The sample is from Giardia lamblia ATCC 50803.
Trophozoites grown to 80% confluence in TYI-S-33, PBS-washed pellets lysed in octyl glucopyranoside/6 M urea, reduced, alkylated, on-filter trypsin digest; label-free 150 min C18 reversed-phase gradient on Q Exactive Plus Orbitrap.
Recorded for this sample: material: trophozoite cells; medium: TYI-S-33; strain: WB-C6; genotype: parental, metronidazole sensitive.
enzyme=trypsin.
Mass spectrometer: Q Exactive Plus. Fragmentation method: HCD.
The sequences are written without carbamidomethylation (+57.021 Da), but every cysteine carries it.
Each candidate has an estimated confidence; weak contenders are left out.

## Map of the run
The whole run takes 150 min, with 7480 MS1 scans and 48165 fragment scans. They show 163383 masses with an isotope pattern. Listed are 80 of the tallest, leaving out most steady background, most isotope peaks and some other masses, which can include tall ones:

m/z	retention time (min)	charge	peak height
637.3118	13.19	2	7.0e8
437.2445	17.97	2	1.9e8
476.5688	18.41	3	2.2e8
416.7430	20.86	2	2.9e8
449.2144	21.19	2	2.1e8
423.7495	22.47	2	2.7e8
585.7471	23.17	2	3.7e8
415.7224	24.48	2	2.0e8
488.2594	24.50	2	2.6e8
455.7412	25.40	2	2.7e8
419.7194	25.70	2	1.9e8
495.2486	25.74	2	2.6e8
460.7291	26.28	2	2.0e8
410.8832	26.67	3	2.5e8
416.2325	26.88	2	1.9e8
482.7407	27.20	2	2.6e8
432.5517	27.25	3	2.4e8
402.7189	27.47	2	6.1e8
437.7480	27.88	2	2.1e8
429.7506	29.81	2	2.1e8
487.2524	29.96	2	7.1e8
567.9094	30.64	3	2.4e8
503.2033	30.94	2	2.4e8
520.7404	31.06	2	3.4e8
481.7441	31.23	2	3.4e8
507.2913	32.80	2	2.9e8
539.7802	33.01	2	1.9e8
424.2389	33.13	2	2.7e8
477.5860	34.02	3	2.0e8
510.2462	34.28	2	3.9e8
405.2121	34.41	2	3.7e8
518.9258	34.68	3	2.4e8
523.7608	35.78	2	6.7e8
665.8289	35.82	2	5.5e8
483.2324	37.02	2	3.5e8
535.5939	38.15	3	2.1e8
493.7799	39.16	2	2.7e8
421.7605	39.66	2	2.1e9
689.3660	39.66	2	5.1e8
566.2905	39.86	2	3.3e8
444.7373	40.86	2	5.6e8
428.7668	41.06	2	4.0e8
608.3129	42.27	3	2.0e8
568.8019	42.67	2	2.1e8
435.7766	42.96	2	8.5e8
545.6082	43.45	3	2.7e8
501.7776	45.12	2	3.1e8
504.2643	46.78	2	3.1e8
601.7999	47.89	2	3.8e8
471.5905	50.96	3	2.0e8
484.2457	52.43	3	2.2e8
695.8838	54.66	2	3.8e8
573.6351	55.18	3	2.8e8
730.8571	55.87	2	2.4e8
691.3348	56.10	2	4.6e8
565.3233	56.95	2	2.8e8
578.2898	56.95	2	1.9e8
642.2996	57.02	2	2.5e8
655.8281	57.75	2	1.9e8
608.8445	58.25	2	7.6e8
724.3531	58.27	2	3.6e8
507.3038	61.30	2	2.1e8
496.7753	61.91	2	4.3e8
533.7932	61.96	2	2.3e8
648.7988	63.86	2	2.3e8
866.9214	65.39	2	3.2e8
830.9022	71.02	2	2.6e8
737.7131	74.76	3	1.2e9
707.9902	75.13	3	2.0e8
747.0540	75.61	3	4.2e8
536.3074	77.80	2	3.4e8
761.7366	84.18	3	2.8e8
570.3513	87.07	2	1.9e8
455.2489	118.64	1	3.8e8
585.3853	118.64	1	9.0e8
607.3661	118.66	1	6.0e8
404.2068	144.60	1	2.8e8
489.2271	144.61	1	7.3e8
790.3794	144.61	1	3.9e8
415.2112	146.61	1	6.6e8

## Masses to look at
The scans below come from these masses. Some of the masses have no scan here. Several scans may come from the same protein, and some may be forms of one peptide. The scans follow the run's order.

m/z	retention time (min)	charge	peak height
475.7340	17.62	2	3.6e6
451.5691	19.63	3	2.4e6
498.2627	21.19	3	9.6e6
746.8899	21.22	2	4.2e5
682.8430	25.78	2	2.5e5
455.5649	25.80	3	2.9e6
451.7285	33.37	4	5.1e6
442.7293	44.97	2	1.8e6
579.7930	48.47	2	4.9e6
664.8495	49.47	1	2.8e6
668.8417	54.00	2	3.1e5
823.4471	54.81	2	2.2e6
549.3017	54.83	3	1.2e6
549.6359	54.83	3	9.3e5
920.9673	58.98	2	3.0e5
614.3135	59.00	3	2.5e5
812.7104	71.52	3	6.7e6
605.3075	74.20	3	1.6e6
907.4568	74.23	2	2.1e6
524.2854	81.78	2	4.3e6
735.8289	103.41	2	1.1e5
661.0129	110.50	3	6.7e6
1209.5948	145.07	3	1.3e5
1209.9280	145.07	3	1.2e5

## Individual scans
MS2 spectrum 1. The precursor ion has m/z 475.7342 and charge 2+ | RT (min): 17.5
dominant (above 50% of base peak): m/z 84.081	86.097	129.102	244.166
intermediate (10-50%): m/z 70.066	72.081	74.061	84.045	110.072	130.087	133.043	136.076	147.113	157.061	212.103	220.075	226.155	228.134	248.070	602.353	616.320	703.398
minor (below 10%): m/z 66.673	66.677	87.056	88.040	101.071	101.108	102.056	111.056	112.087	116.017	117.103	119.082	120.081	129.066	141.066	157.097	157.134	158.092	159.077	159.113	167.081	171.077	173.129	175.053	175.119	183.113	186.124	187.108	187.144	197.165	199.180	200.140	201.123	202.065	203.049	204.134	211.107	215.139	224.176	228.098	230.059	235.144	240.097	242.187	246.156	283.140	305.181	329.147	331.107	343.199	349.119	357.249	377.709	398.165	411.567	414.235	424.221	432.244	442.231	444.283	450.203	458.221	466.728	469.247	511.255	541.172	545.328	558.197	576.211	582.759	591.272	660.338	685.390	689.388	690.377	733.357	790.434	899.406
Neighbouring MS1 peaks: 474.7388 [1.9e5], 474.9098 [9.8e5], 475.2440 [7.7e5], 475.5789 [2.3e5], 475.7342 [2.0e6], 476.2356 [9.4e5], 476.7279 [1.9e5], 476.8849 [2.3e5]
Assignment: CSTGTSIPK (confident)
Ion assignments:
* 244.166 = y2
* 129.102 = y1-H2O
* 86.097 = imm(L/I)
* 84.081 = imm(K-NH3)
* 70.066 = imm(P)
* 133.043 = a1
* 147.113 = y1
* 220.075 = a2
* 703.398 = y7
* 602.353 = y6
* 74.061 = imm(T)
* 226.155 = y2-H2O
* 248.070 = b2
* 130.087 = y1-NH3
* 790.434 = y8
* 101.108 = imm(K)
* 331.107 = b3-H2O
* 230.059 = b2-H2O
* 466.728 = prec-H2O^2+
* 357.249 = y3
* 159.077 = internal TG
* 343.199 = y7-H2O^2+
* 201.123 = internal SI
* 349.119 = b3
* 183.113 = internal SI-H2O
* 576.211 = b6-H2O
* 173.129 = internal SI-CO
* 545.328 = y5
* 444.283 = y4
* 685.390 = y7-H2O
* 141.066 = internal TG-H2O

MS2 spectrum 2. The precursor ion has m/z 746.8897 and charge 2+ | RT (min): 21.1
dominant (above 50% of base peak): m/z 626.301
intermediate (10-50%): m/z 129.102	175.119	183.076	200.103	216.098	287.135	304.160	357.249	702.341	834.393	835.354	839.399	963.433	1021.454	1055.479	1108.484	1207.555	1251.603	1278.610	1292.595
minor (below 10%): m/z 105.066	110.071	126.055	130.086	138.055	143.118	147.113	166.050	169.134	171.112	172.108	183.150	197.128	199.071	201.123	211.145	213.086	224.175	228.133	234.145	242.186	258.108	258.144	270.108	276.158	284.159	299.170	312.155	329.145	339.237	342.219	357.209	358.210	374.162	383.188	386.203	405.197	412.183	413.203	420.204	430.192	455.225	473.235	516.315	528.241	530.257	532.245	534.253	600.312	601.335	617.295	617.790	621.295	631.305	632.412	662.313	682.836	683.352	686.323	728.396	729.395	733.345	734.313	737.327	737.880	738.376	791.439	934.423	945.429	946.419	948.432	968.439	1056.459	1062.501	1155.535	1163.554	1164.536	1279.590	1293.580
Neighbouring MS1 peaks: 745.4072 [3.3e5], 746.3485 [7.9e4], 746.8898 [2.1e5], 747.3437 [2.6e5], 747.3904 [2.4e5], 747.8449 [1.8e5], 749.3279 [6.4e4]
Assignment: KLPVSEHATPEER (confident)
Ion assignments:
* 626.301 = y11^2+
* 287.135 = y2-NH3
* 1251.603 = y11
* 304.160 = y2
* 175.119 = y1
* 839.399 = y7
* 702.341 = y6
* 1055.479 = y9
* 530.257 = y4
* 631.305 = y5
* 682.836 = y12^2+
* 617.790 = y11-NH3^2+
* 528.241 = y9^2+
* 420.204 = y7^2+
* 617.295 = y11-H2O^2+
* 413.203 = internal PVSE
* 968.439 = y8
* 738.376 = prec-NH3^2+
* 737.880 = prec-H2O^2+
* 110.071 = imm(H)
* 339.237 = b3
* 242.186 = b2
* 224.175 = b2-H2O
* 621.295 = internal PVSEHA
* 791.439 = b7
* 284.159 = internal PVS

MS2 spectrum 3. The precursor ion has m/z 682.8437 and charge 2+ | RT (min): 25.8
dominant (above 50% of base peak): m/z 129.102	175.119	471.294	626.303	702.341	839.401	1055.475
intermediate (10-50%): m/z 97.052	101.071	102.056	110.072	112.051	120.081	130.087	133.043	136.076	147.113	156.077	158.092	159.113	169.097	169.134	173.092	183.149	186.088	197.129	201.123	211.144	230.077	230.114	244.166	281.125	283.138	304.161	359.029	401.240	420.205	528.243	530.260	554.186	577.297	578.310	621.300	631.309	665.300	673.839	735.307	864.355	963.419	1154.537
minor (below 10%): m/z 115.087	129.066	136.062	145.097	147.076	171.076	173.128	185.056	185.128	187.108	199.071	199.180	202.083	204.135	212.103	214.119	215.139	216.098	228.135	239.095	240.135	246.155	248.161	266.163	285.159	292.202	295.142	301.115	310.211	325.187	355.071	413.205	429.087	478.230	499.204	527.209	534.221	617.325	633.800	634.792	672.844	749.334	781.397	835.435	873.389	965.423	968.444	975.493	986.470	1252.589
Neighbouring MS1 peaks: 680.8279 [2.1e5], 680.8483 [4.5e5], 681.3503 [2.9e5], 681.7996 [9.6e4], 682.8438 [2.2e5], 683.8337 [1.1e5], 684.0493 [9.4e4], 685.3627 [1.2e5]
Against scan 2, the neutral mass is about 128.09 Da lighter. The peaks in common include scan 2's y5, y6, y7, y7^2+, y8, y9, y9^2+ and y11^2+. Moved by the same mass: scan 2's b3 to 211.144 (b2 here).
Assignment: LPVSEHATPEER (confident)
Ion assignments:
* 626.303 = y11^2+
* 175.119 = y1
* 702.341 = y6
* 1055.475 = y9
* 839.401 = y7
* 304.161 = y2
* 211.144 = b2
* 110.072 = imm(H)
* 673.839 = prec-H2O^2+
* 631.309 = y5
* 530.260 = y4
* 528.243 = y9^2+
* 1154.537 = y10
* 420.205 = y7^2+
* 621.300 = internal PVSEHA
* 102.056 = imm(E)
* 183.149 = a2
* 158.092 = y1-NH3
* 968.444 = y8
* 310.211 = b3
* 292.202 = b3-H2O
* 413.205 = internal PVSE
* 835.435 = b8

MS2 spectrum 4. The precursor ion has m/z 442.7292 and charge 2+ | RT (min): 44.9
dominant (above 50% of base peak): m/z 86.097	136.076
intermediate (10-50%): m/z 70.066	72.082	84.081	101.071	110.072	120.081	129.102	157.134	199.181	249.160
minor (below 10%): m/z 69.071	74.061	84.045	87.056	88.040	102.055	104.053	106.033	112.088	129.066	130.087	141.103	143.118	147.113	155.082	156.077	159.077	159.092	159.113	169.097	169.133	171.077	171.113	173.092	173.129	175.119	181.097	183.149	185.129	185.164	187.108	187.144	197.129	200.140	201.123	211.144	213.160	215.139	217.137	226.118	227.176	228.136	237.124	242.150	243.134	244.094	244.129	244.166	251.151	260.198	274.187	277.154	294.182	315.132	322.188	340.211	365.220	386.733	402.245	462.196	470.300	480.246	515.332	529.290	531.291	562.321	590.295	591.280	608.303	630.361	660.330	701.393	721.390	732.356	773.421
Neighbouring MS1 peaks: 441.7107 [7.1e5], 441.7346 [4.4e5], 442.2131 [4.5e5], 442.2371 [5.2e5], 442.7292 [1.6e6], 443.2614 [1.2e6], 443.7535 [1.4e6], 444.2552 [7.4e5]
Assignment: YLQDAFK (confident)
Ion assignments:
* 86.097 = imm(L/I)
* 136.076 = imm(Y)
* 249.160 = a2
* 129.102 = y1-H2O
* 120.081 = imm(F)
* 84.081 = imm(K-NH3)
* 101.071 = imm(Q)
* 147.113 = y1
* 130.087 = y1-NH3
* 84.045 = imm(Q-NH3)
* 721.390 = y6
* 608.303 = y5
* 591.280 = b5
* 294.182 = y2
* 480.246 = y4
* 590.295 = y5-H2O
* 277.154 = b2
* 315.132 = internal QDA
* 88.040 = imm(D)
* 365.220 = y3
* 244.094 = internal QD
* 242.150 = internal LQ
* 462.196 = internal QDAF

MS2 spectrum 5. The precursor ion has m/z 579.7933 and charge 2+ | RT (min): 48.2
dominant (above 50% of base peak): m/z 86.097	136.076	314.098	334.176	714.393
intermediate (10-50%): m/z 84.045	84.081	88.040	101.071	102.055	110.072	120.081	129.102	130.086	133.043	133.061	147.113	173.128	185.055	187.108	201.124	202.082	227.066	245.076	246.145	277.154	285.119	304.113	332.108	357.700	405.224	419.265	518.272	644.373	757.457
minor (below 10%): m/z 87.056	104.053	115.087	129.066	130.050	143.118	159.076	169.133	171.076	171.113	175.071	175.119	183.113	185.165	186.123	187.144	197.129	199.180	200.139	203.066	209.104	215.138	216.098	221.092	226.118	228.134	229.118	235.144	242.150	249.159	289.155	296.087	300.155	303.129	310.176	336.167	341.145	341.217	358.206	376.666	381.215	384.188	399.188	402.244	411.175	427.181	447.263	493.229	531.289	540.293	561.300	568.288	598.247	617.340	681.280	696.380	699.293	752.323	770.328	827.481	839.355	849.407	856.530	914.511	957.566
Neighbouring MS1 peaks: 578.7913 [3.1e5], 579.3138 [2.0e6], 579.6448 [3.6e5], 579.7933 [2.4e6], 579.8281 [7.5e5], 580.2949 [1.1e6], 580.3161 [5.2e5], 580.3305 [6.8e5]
Assignment: (+42.01)-SDSLPVHAYK (confident)
Ion assignments:
* 86.097 = imm(L/I)
* 136.076 = imm(Y)
* 714.393 = y6
* 314.098 = b3-H2O
* 129.102 = y1-H2O
* 84.081 = imm(K-NH3)
* 332.108 = b3
* 110.072 = imm(H)
* 147.113 = y1
* 227.066 = b2-H2O
* 304.113 = a3
* 173.128 = internal SL-CO
* 518.272 = y4
* 185.055 = internal DS-H2O
* 357.700 = y6^2+
* 88.040 = imm(D)
* 130.086 = y1-NH3
* 102.055 = a1
* 245.076 = b2
* 405.224 = internal PVHA
* 201.124 = internal SL
* 568.288 = internal PVHAY
* 427.181 = b4-H2O
* 130.050 = b1
* 175.071 = internal DS-CO
* 914.511 = y8
* 381.215 = y3
* 310.176 = y2
* 827.481 = y7
* 183.113 = internal SL-H2O
* 197.129 = internal PV
* 209.104 = internal HA
* 849.407 = b8
* 169.133 = internal PV-CO
* 203.066 = internal DS
* 617.340 = y5

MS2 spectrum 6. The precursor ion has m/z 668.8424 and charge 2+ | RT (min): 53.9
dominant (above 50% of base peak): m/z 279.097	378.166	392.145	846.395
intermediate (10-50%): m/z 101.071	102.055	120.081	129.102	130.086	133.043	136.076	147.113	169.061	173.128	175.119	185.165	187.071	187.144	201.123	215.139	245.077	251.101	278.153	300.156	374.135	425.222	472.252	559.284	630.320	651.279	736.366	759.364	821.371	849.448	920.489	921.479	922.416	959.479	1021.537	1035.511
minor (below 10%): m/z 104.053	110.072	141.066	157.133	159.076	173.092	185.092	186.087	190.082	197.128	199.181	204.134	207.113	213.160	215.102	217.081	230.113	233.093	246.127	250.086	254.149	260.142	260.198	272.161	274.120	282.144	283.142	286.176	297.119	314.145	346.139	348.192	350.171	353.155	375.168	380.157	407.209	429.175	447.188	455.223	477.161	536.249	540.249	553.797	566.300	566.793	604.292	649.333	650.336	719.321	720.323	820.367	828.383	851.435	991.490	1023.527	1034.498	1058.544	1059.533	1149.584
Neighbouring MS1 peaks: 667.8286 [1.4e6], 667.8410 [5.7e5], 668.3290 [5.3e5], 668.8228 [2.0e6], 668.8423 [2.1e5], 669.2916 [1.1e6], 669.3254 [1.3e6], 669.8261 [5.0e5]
Assignment: ANQTALSIETMR selected as M+2 (probable)
Ion assignments:
* 425.222 = y7^2+
* 175.119 = y1
* 736.366 = y6
* 849.448 = y7
* 101.071 = imm(Q)
* 920.489 = y8
* 1021.537 = y9
* 102.055 = imm(E)
* 169.061 = b2-NH3
* 104.053 = imm(M)
* 186.087 = b2
* 536.249 = y4
* 407.209 = y3
* 314.145 = b3
* 566.300 = y10-H2O^2+
* 650.336 = y5 isotope
* 649.333 = y5
* 1149.584 = y10
* 297.119 = b3-NH3
* 566.793 = y10-NH3^2+

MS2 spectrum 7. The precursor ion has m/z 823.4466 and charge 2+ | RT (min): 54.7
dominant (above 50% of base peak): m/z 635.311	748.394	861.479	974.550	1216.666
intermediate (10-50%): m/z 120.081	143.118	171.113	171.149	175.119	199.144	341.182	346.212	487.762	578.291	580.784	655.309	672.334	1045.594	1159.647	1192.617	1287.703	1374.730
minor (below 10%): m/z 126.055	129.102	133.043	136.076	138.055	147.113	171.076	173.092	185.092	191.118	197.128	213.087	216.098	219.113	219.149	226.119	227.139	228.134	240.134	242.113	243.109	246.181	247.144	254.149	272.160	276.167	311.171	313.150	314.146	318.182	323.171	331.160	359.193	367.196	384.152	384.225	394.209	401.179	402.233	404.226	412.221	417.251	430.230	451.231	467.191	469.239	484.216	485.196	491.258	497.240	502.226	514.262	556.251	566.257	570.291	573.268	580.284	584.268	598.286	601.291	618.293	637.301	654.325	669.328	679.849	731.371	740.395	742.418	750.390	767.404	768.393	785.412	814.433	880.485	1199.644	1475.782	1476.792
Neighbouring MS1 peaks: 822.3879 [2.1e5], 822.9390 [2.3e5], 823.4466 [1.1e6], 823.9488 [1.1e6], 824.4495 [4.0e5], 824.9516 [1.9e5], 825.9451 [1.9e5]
Assignment: VATSAGNAILLGSSQTR (confident)
Ion assignments:
* 861.479 = y8
* 635.311 = y6
* 748.394 = y7
* 1216.666 = y12
* 1045.594 = y10
* 171.113 = b2
* 1287.703 = y13
* 1159.647 = y11
* 578.291 = y5
* 672.334 = b8
* 655.309 = b8-NH3
* 175.119 = y1
* 1374.730 = y14
* 341.182 = b4-H2O
* 143.118 = a2
* 491.258 = y4
* 272.160 = b3
* 412.221 = b5-H2O
* 654.325 = b8-H2O
* 584.268 = b7-NH3
* 173.092 = internal AT
* 768.393 = b9-NH3
* 785.412 = b9
* 243.109 = internal AGN
* 1476.792 = y15 isotope
* 276.167 = y2
* 254.149 = b3-H2O
* 1475.782 = y15
* 331.160 = internal ATSA
* 469.239 = b6-H2O
* 1199.644 = y12-NH3
* 767.404 = b9-H2O
* 404.226 = y3
* 880.485 = b10-H2O
* 430.230 = b5
* 314.146 = internal AGNA
* 601.291 = b7
* 359.193 = b4
* 402.233 = a5
* 731.371 = y7-NH3
* 216.098 = internal SQ

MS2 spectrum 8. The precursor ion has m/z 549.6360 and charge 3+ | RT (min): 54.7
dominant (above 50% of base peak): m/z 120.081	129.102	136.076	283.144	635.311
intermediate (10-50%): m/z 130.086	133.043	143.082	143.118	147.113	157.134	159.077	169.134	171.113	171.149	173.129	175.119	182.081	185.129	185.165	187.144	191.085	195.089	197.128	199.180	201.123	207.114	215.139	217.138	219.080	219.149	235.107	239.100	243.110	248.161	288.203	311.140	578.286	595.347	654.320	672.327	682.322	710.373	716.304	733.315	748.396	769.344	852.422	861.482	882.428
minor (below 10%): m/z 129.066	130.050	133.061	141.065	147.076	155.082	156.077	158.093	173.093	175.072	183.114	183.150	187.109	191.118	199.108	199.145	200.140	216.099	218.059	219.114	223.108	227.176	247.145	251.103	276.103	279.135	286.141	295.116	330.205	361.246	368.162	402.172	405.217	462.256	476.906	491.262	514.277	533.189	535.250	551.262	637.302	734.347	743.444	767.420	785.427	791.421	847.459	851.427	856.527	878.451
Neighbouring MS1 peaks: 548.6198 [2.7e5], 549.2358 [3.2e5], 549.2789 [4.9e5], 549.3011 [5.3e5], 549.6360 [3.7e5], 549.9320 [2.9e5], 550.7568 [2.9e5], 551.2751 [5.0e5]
Assignment: VATSAGNAILLGSSQTR selected as M+1 (confident)
Ion assignments:
* 635.311 = y6
* 748.396 = y7
* 175.119 = y1
* 143.118 = a2
* 861.482 = y8
* 171.113 = b2
* 578.286 = y5
* 654.320 = b8-H2O
* 672.327 = b8
* 491.262 = y4
* 158.093 = y1-NH3
* 785.427 = b9

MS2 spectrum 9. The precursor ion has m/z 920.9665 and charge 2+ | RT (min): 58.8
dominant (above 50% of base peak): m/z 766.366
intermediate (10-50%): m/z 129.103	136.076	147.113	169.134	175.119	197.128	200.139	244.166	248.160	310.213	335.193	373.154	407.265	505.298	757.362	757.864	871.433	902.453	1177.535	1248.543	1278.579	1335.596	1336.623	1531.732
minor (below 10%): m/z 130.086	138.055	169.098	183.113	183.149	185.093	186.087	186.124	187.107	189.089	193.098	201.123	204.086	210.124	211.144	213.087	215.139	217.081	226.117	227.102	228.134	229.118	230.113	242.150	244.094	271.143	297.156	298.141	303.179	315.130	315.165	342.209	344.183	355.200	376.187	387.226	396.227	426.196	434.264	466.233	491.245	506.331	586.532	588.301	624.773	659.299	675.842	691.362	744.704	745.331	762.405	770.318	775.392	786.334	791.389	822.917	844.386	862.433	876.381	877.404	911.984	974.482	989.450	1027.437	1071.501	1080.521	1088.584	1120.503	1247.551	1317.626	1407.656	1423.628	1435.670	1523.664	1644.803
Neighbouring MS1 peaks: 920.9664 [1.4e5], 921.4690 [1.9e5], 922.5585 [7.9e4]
Assignment: VPLPVGTGNEDAADAVSTK (confident)
Ion assignments:
* 766.366 = y16^2+
* 197.128 = b2
* 1335.596 = y14
* 169.134 = a2
* 1531.732 = y16
* 335.193 = y3
* 1336.623 = b14
* 129.103 = y1-H2O
* 147.113 = y1
* 248.160 = y2
* 757.864 = y16-H2O^2+ isotope
* 1177.535 = y12
* 1278.579 = y13
* 757.362 = y16-H2O^2+
* 505.298 = y5
* 310.213 = b3
* 407.265 = b4
* 871.433 = y18^2+
* 211.144 = internal PL
* 762.405 = y8
* 989.450 = y10-NH3
* 1120.503 = y11
* 506.331 = b5
* 183.149 = internal PL-CO
* 822.917 = y17^2+
* 1644.803 = y17
* 130.086 = y1-NH3
* 169.098 = internal VS-H2O
* 659.299 = y14-H2O^2+
* 244.094 = internal NE
* 862.433 = y18-H2O^2+
* 355.200 = internal PVGT
* 691.362 = y7
* 187.107 = internal VS
* 315.165 = internal VGTG
* 189.089 = internal ST
* 434.264 = y4

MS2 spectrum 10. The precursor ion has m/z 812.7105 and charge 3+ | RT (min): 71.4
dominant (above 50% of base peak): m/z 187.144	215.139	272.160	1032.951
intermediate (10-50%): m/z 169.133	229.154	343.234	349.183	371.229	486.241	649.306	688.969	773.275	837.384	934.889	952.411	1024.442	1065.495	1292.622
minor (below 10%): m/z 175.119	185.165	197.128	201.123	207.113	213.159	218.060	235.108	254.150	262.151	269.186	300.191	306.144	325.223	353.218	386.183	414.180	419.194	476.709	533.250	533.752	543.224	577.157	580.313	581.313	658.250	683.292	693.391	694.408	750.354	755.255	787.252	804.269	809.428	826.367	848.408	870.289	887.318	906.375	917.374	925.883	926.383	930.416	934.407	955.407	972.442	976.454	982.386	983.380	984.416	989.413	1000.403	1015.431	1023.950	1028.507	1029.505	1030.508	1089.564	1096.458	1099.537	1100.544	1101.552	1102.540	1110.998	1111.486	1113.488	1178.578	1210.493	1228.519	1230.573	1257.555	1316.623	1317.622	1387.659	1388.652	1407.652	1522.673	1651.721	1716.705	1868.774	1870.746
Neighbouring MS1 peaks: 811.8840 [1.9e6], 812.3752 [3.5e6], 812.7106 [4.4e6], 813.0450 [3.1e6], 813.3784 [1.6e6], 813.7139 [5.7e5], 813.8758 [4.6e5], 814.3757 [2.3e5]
Assignment: TLGVPVGCEDDNLIDSTYHSSR selected as M+1 (confident)
Ion assignments:
* 272.160 = b3
* 1032.951 = y18^2+
* 187.144 = a2
* 215.139 = b2
* 952.411 = y8
* 343.234 = a4
* 837.384 = y7
* 934.889 = y16^2+
* 1065.495 = y9
* 349.183 = y3
* 486.241 = y4
* 371.229 = b4
* 1024.442 = y18-NH3^2+
* 649.306 = y5
* 1292.622 = y11
* 197.128 = b2-H2O
* 658.250 = internal PVGCED
* 1023.950 = y18-H2O^2+
* 984.416 = y17^2+
* 750.354 = y6
* 1407.652 = y12
* 1178.578 = y10
* 254.150 = b3-H2O
* 1522.673 = y13
* 543.224 = internal PVGCE
* 262.151 = y2
* 1868.774 = y16
* 414.180 = internal PVGC
* 175.119 = y1
* 926.383 = y16-NH3^2+
* 1651.721 = y14
* 419.194 = y7^2+
* 906.375 = y15^2+
* 353.218 = b4-H2O
* 1110.998 = y20^2+
* 476.709 = y8^2+
* 826.367 = y14^2+
* 925.883 = y16-H2O^2+
* 934.407 = y8-H2O
* 218.060 = internal GC
* 533.752 = y9^2+ isotope
* 533.250 = y9^2+

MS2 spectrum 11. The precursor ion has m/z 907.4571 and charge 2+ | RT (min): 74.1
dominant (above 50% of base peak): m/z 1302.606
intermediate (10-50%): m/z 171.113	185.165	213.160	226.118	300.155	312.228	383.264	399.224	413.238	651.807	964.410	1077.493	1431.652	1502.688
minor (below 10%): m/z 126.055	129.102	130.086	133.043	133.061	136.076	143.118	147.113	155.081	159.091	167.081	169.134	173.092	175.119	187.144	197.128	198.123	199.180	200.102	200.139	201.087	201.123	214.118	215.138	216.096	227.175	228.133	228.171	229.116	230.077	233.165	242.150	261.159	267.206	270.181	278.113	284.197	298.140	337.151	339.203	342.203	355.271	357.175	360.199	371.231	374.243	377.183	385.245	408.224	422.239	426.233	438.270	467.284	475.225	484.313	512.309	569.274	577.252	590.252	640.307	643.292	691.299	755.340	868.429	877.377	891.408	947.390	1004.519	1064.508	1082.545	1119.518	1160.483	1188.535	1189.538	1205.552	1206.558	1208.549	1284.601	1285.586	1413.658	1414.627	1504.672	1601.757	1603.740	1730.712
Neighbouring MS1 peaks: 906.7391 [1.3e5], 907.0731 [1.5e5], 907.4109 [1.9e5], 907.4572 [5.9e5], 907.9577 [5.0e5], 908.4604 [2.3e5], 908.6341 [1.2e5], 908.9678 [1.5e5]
Assignment: VIVAEPQISWTDDNAR (confident)
Ion assignments:
* 1302.606 = y11
* 213.160 = b2
* 964.410 = y8
* 300.155 = internal VAE
* 185.165 = a2
* 312.228 = b3
* 651.807 = y11^2+
* 226.118 = internal PQ
* 1502.688 = y13
* 1077.493 = y9
* 413.238 = internal IVAE
* 383.264 = b4
* 1431.652 = y12
* 171.113 = internal VA
* 360.199 = y3
* 877.377 = y7
* 475.225 = y4
* 691.299 = y6
* 1601.757 = y14
* 339.203 = internal PQI
* 512.309 = b5
* 484.313 = a5
* 175.119 = y1
* 201.087 = internal AE
* 284.197 = internal IVA
* 643.292 = y11-NH3^2+
* 1285.586 = y11-NH3
* 355.271 = a4
* 590.252 = y5
* 1284.601 = y11-H2O
* 143.118 = internal VA-CO
* 1205.552 = y10
* 230.077 = internal DN
* 159.091 = imm(W)
* 201.123 = internal IS
* 1414.627 = y12-NH3
* 298.140 = internal AEP
* 426.233 = internal PQIS
* 242.150 = internal QI
* 1189.538 = y10-NH3 isotope
* 947.390 = y8-NH3
* 1188.535 = y10-NH3
* 198.123 = internal PQ-CO
* 173.092 = internal AE-CO

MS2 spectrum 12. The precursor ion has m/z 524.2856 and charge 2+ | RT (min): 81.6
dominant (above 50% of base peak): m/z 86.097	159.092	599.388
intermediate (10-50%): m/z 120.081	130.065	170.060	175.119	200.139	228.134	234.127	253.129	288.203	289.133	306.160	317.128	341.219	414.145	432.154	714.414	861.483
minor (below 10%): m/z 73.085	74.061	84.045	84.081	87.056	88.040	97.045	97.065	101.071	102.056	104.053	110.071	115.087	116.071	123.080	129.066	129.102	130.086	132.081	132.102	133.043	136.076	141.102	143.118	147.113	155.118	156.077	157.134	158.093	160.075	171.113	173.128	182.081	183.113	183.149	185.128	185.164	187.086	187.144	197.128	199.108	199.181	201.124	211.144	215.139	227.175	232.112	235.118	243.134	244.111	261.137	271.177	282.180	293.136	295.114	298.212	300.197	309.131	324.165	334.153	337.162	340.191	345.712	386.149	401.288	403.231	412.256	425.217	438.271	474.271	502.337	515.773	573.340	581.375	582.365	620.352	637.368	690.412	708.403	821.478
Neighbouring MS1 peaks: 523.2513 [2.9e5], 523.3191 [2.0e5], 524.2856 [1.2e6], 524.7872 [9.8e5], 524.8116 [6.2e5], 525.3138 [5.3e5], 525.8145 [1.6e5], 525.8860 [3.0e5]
Assignment: WFDPTILR (confident)
Ion assignments:
* 599.388 = y5
* 86.097 = imm(L/I)
* 159.092 = imm(W)
* 714.414 = y6
* 306.160 = a2
* 288.203 = y2
* 120.081 = imm(F)
* 175.119 = y1
* 861.483 = y7
* 215.139 = internal TI
* 300.197 = y5^2+
* 74.061 = imm(T)
* 199.181 = internal IL-CO
* 88.040 = imm(D)
* 502.337 = y4
* 197.128 = internal TI-H2O
* 271.177 = y2-NH3
* 187.144 = internal TI-CO
* 582.365 = y5-NH3
* 515.773 = prec-NH3^2+
* 581.375 = y5-H2O
* 227.175 = internal IL
* 171.113 = internal PT-CO
* 199.108 = internal PT
* 334.153 = b2
* 401.288 = y3
* 158.093 = y1-NH3

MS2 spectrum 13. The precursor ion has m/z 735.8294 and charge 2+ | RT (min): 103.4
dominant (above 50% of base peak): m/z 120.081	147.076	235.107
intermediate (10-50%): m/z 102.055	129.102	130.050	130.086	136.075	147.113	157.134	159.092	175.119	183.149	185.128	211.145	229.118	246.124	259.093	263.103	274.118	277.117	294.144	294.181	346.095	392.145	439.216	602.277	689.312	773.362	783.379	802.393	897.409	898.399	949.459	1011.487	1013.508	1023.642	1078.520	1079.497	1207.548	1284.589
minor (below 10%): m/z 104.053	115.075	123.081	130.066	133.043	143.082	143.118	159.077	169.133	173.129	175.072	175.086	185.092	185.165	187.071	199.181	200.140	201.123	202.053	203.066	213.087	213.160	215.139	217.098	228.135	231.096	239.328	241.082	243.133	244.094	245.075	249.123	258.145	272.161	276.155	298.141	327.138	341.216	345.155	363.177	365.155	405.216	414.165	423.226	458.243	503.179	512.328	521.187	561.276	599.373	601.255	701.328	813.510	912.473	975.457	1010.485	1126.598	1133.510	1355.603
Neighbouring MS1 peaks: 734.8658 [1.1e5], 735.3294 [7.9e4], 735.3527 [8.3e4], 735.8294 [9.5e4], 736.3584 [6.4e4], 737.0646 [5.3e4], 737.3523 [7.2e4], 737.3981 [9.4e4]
Assignment: DFEEFLSYYEK selected as M+1 (confident)
Ion assignments:
* 235.107 = a2
* 120.081 = imm(F)
* 263.103 = b2
* 136.075 = imm(Y)
* 689.312 = y5
* 147.113 = y1
* 802.393 = y6
* 129.102 = y1-H2O
* 949.459 = y7
* 102.055 = imm(E)
* 392.145 = b3
* 1078.520 = y8
* 1207.548 = y9
* 439.216 = y3
* 130.086 = y1-NH3
* 602.277 = y4
* 258.145 = y2-H2O
* 345.155 = y5^2+
* 521.187 = b4
* 276.155 = y2
* 414.165 = internal SYY
* 503.179 = b4-H2O

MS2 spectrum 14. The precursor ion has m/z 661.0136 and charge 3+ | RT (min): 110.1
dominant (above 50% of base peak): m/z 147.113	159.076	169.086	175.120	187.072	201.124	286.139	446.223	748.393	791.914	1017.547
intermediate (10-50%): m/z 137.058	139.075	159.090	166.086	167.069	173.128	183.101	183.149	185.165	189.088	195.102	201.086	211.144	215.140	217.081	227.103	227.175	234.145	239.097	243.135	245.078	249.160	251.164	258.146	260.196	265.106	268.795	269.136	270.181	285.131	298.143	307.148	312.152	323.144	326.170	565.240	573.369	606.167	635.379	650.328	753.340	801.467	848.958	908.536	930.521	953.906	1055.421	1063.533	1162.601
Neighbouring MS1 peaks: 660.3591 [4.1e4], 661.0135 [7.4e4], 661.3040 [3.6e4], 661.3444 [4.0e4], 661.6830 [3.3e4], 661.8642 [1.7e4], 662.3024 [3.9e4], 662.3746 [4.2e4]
Assignment: DAVLSPVHVVEELFPDSK (confident)
Ion assignments:
* 446.223 = y4
* 187.072 = b2
* 791.914 = y14^2+
* 159.076 = a2
* 748.393 = y13^2+
* 147.113 = y1
* 201.124 = internal LS
* 286.139 = b3
* 234.145 = y2
* 650.328 = y11^2+
* 166.086 = y3-H2O^2+
* 1063.533 = y9
* 173.128 = internal LS-CO
* 1162.601 = y10
* 243.135 = internal EL
* 215.140 = internal EL-CO
* 258.146 = a3

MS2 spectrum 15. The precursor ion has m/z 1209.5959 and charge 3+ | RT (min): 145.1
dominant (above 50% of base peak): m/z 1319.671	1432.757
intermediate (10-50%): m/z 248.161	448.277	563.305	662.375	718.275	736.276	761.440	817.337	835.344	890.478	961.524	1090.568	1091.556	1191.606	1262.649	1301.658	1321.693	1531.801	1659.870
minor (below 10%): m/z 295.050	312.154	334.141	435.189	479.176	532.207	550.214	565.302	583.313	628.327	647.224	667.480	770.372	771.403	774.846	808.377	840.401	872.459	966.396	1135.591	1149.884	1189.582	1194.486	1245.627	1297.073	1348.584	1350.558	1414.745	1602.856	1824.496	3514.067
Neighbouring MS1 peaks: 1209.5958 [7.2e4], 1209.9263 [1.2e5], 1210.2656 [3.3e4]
Assignment: DAFTDDAVMDLTASLIESAGAVIGATEAEVVDSITK selected as M+1 (confident)
Ion assignments:
* 1319.671 = y13
* 1432.757 = y14
* 835.344 = b8
* 1262.649 = y12
* 736.276 = b7
* 961.524 = y9
* 563.305 = y5
* 662.375 = y6
* 1191.606 = y11
* 1531.801 = y15
* 1090.568 = y10
* 1321.693 = y27-H2O^2+
* 1659.870 = y17
* 448.277 = y4
* 761.440 = y7
* 817.337 = b8-H2O
* 890.478 = y8
* 718.275 = b7-H2O
* 1301.658 = y13-H2O
* 248.161 = y2
* 1602.856 = y16
* 647.224 = b6-H2O
* 1414.745 = y14-H2O
* 334.141 = b3
* 532.207 = b5-H2O
* 435.189 = b4
* 966.396 = b9
* 550.214 = b5
* 1194.486 = b11
* 1348.584 = b13-H2O
* 479.176 = internal FTDD
* 872.459 = y8-H2O
* 1245.627 = y12-NH3

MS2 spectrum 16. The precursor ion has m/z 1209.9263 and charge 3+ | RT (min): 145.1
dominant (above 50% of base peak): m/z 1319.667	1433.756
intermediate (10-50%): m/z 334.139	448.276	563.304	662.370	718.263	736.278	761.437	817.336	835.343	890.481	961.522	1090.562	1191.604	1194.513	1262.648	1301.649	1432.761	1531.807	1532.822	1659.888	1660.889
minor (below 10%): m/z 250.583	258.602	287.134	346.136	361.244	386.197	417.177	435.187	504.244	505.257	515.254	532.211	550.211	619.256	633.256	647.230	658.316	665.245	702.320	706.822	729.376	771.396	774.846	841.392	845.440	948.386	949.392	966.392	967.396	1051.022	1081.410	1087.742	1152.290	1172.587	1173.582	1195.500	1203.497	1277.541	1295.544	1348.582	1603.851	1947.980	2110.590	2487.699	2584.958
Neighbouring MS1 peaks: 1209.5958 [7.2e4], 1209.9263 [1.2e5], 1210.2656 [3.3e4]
Assignment: DAFTDDAVMDLTASLIESAGAVIGATEAEVVDSITK selected as M+2 (confident)
Ion assignments:
* 1319.667 = y13
* 1433.756 = y14 isotope
* 1432.761 = y14
* 835.343 = b8
* 1191.604 = y11
* 736.278 = b7
* 1262.648 = y12
* 563.304 = y5
* 961.522 = y9
* 662.370 = y6
* 448.276 = y4
* 1660.889 = y17 isotope
* 1532.822 = y15 isotope
* 890.481 = y8
* 1090.562 = y10
* 1659.888 = y17
* 761.437 = y7
* 718.263 = b7-H2O
* 1531.807 = y15
* 817.336 = b8-H2O
* 334.139 = b3
* 1194.513 = b11
* 1301.649 = y13-H2O
* 1348.582 = b13-H2O
* 1277.541 = b12-H2O
* 1295.544 = b12
* 435.187 = b4
* 550.211 = b5
* 647.230 = b6-H2O
* 967.396 = b9 isotope
* 949.392 = b9-H2O isotope
* 665.245 = b6
* 1173.582 = y11-H2O
* 1081.410 = b10
* 948.386 = b9-H2O
* 966.392 = b9
* 287.134 = internal SAGA
* 361.244 = y3
* 417.177 = b4-H2O
* 532.211 = b5-H2O

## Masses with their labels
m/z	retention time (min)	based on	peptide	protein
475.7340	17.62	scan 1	CSTGTSIPK	Uncharacterized protein (A8BGZ9)
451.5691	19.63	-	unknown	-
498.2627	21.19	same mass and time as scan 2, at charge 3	KLPVSEHATPEER	Uncharacterized protein (A8BGZ9)
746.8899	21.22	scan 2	KLPVSEHATPEER	Uncharacterized protein (A8BGZ9)
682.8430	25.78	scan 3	LPVSEHATPEER	Uncharacterized protein (A8BGZ9)
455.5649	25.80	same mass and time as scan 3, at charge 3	LPVSEHATPEER	Uncharacterized protein (A8BGZ9)
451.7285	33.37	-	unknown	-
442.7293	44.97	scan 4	YLQDAFK	tryptophan--tRNA ligase (A8B8N3)
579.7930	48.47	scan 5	(+42.01)-SDSLPVHAYK	Uncharacterized protein (A8BGZ9)
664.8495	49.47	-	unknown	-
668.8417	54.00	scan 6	ANQTALSIETMR selected as M+2	Uncharacterized protein (A8BGZ9)
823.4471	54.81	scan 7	VATSAGNAILLGSSQTR	Uncharacterized protein (A8BGZ9)
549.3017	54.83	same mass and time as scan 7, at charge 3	VATSAGNAILLGSSQTR	Uncharacterized protein (A8BGZ9)
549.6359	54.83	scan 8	VATSAGNAILLGSSQTR selected as M+1	Uncharacterized protein (A8BGZ9)
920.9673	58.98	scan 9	VPLPVGTGNEDAADAVSTK	tryptophan--tRNA ligase (A8B8N3)
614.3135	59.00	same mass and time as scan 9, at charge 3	VPLPVGTGNEDAADAVSTK	tryptophan--tRNA ligase (A8B8N3)
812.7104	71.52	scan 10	TLGVPVGCEDDNLIDSTYHSSR selected as M+1	Uncharacterized protein (A8BGZ9)
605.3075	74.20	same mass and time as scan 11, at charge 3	VIVAEPQISWTDDNAR	Uncharacterized protein (A8BGZ9)
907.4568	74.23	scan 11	VIVAEPQISWTDDNAR	Uncharacterized protein (A8BGZ9)
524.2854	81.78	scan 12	WFDPTILR	Uncharacterized protein (A8BGZ9)
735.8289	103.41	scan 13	DFEEFLSYYEK selected as M+1	tryptophan--tRNA ligase (A8B8N3)
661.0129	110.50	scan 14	DAVLSPVHVVEELFPDSK	tryptophan--tRNA ligase (A8B8N3)
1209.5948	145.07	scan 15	DAFTDDAVMDLTASLIESAGAVIGATEAEVVDSITK selected as M+1	Uncharacterized protein (A8BGZ9)
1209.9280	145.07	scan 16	DAFTDDAVMDLTASLIESAGAVIGATEAEVVDSITK selected as M+2	Uncharacterized protein (A8BGZ9)

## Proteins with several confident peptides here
- Scans 1, 2, 3, 5, 6, 7, 8, 10, 11, 12, 15 and 16: 10 peptides of Uncharacterized protein (GL50803_0011380, A8BGZ9). These scans cover residues 2-46, 91-106, 132-139, 164-175, 179-195, 223-231 and 248-283 of its 493 residues.
- Scans 4, 9, 13 and 14: 4 peptides of tryptophan--tRNA ligase (GL50803_003032, A8B8N3). These scans cover residues 56-66, 96-102, 215-233 and 243-260 of its 429 residues.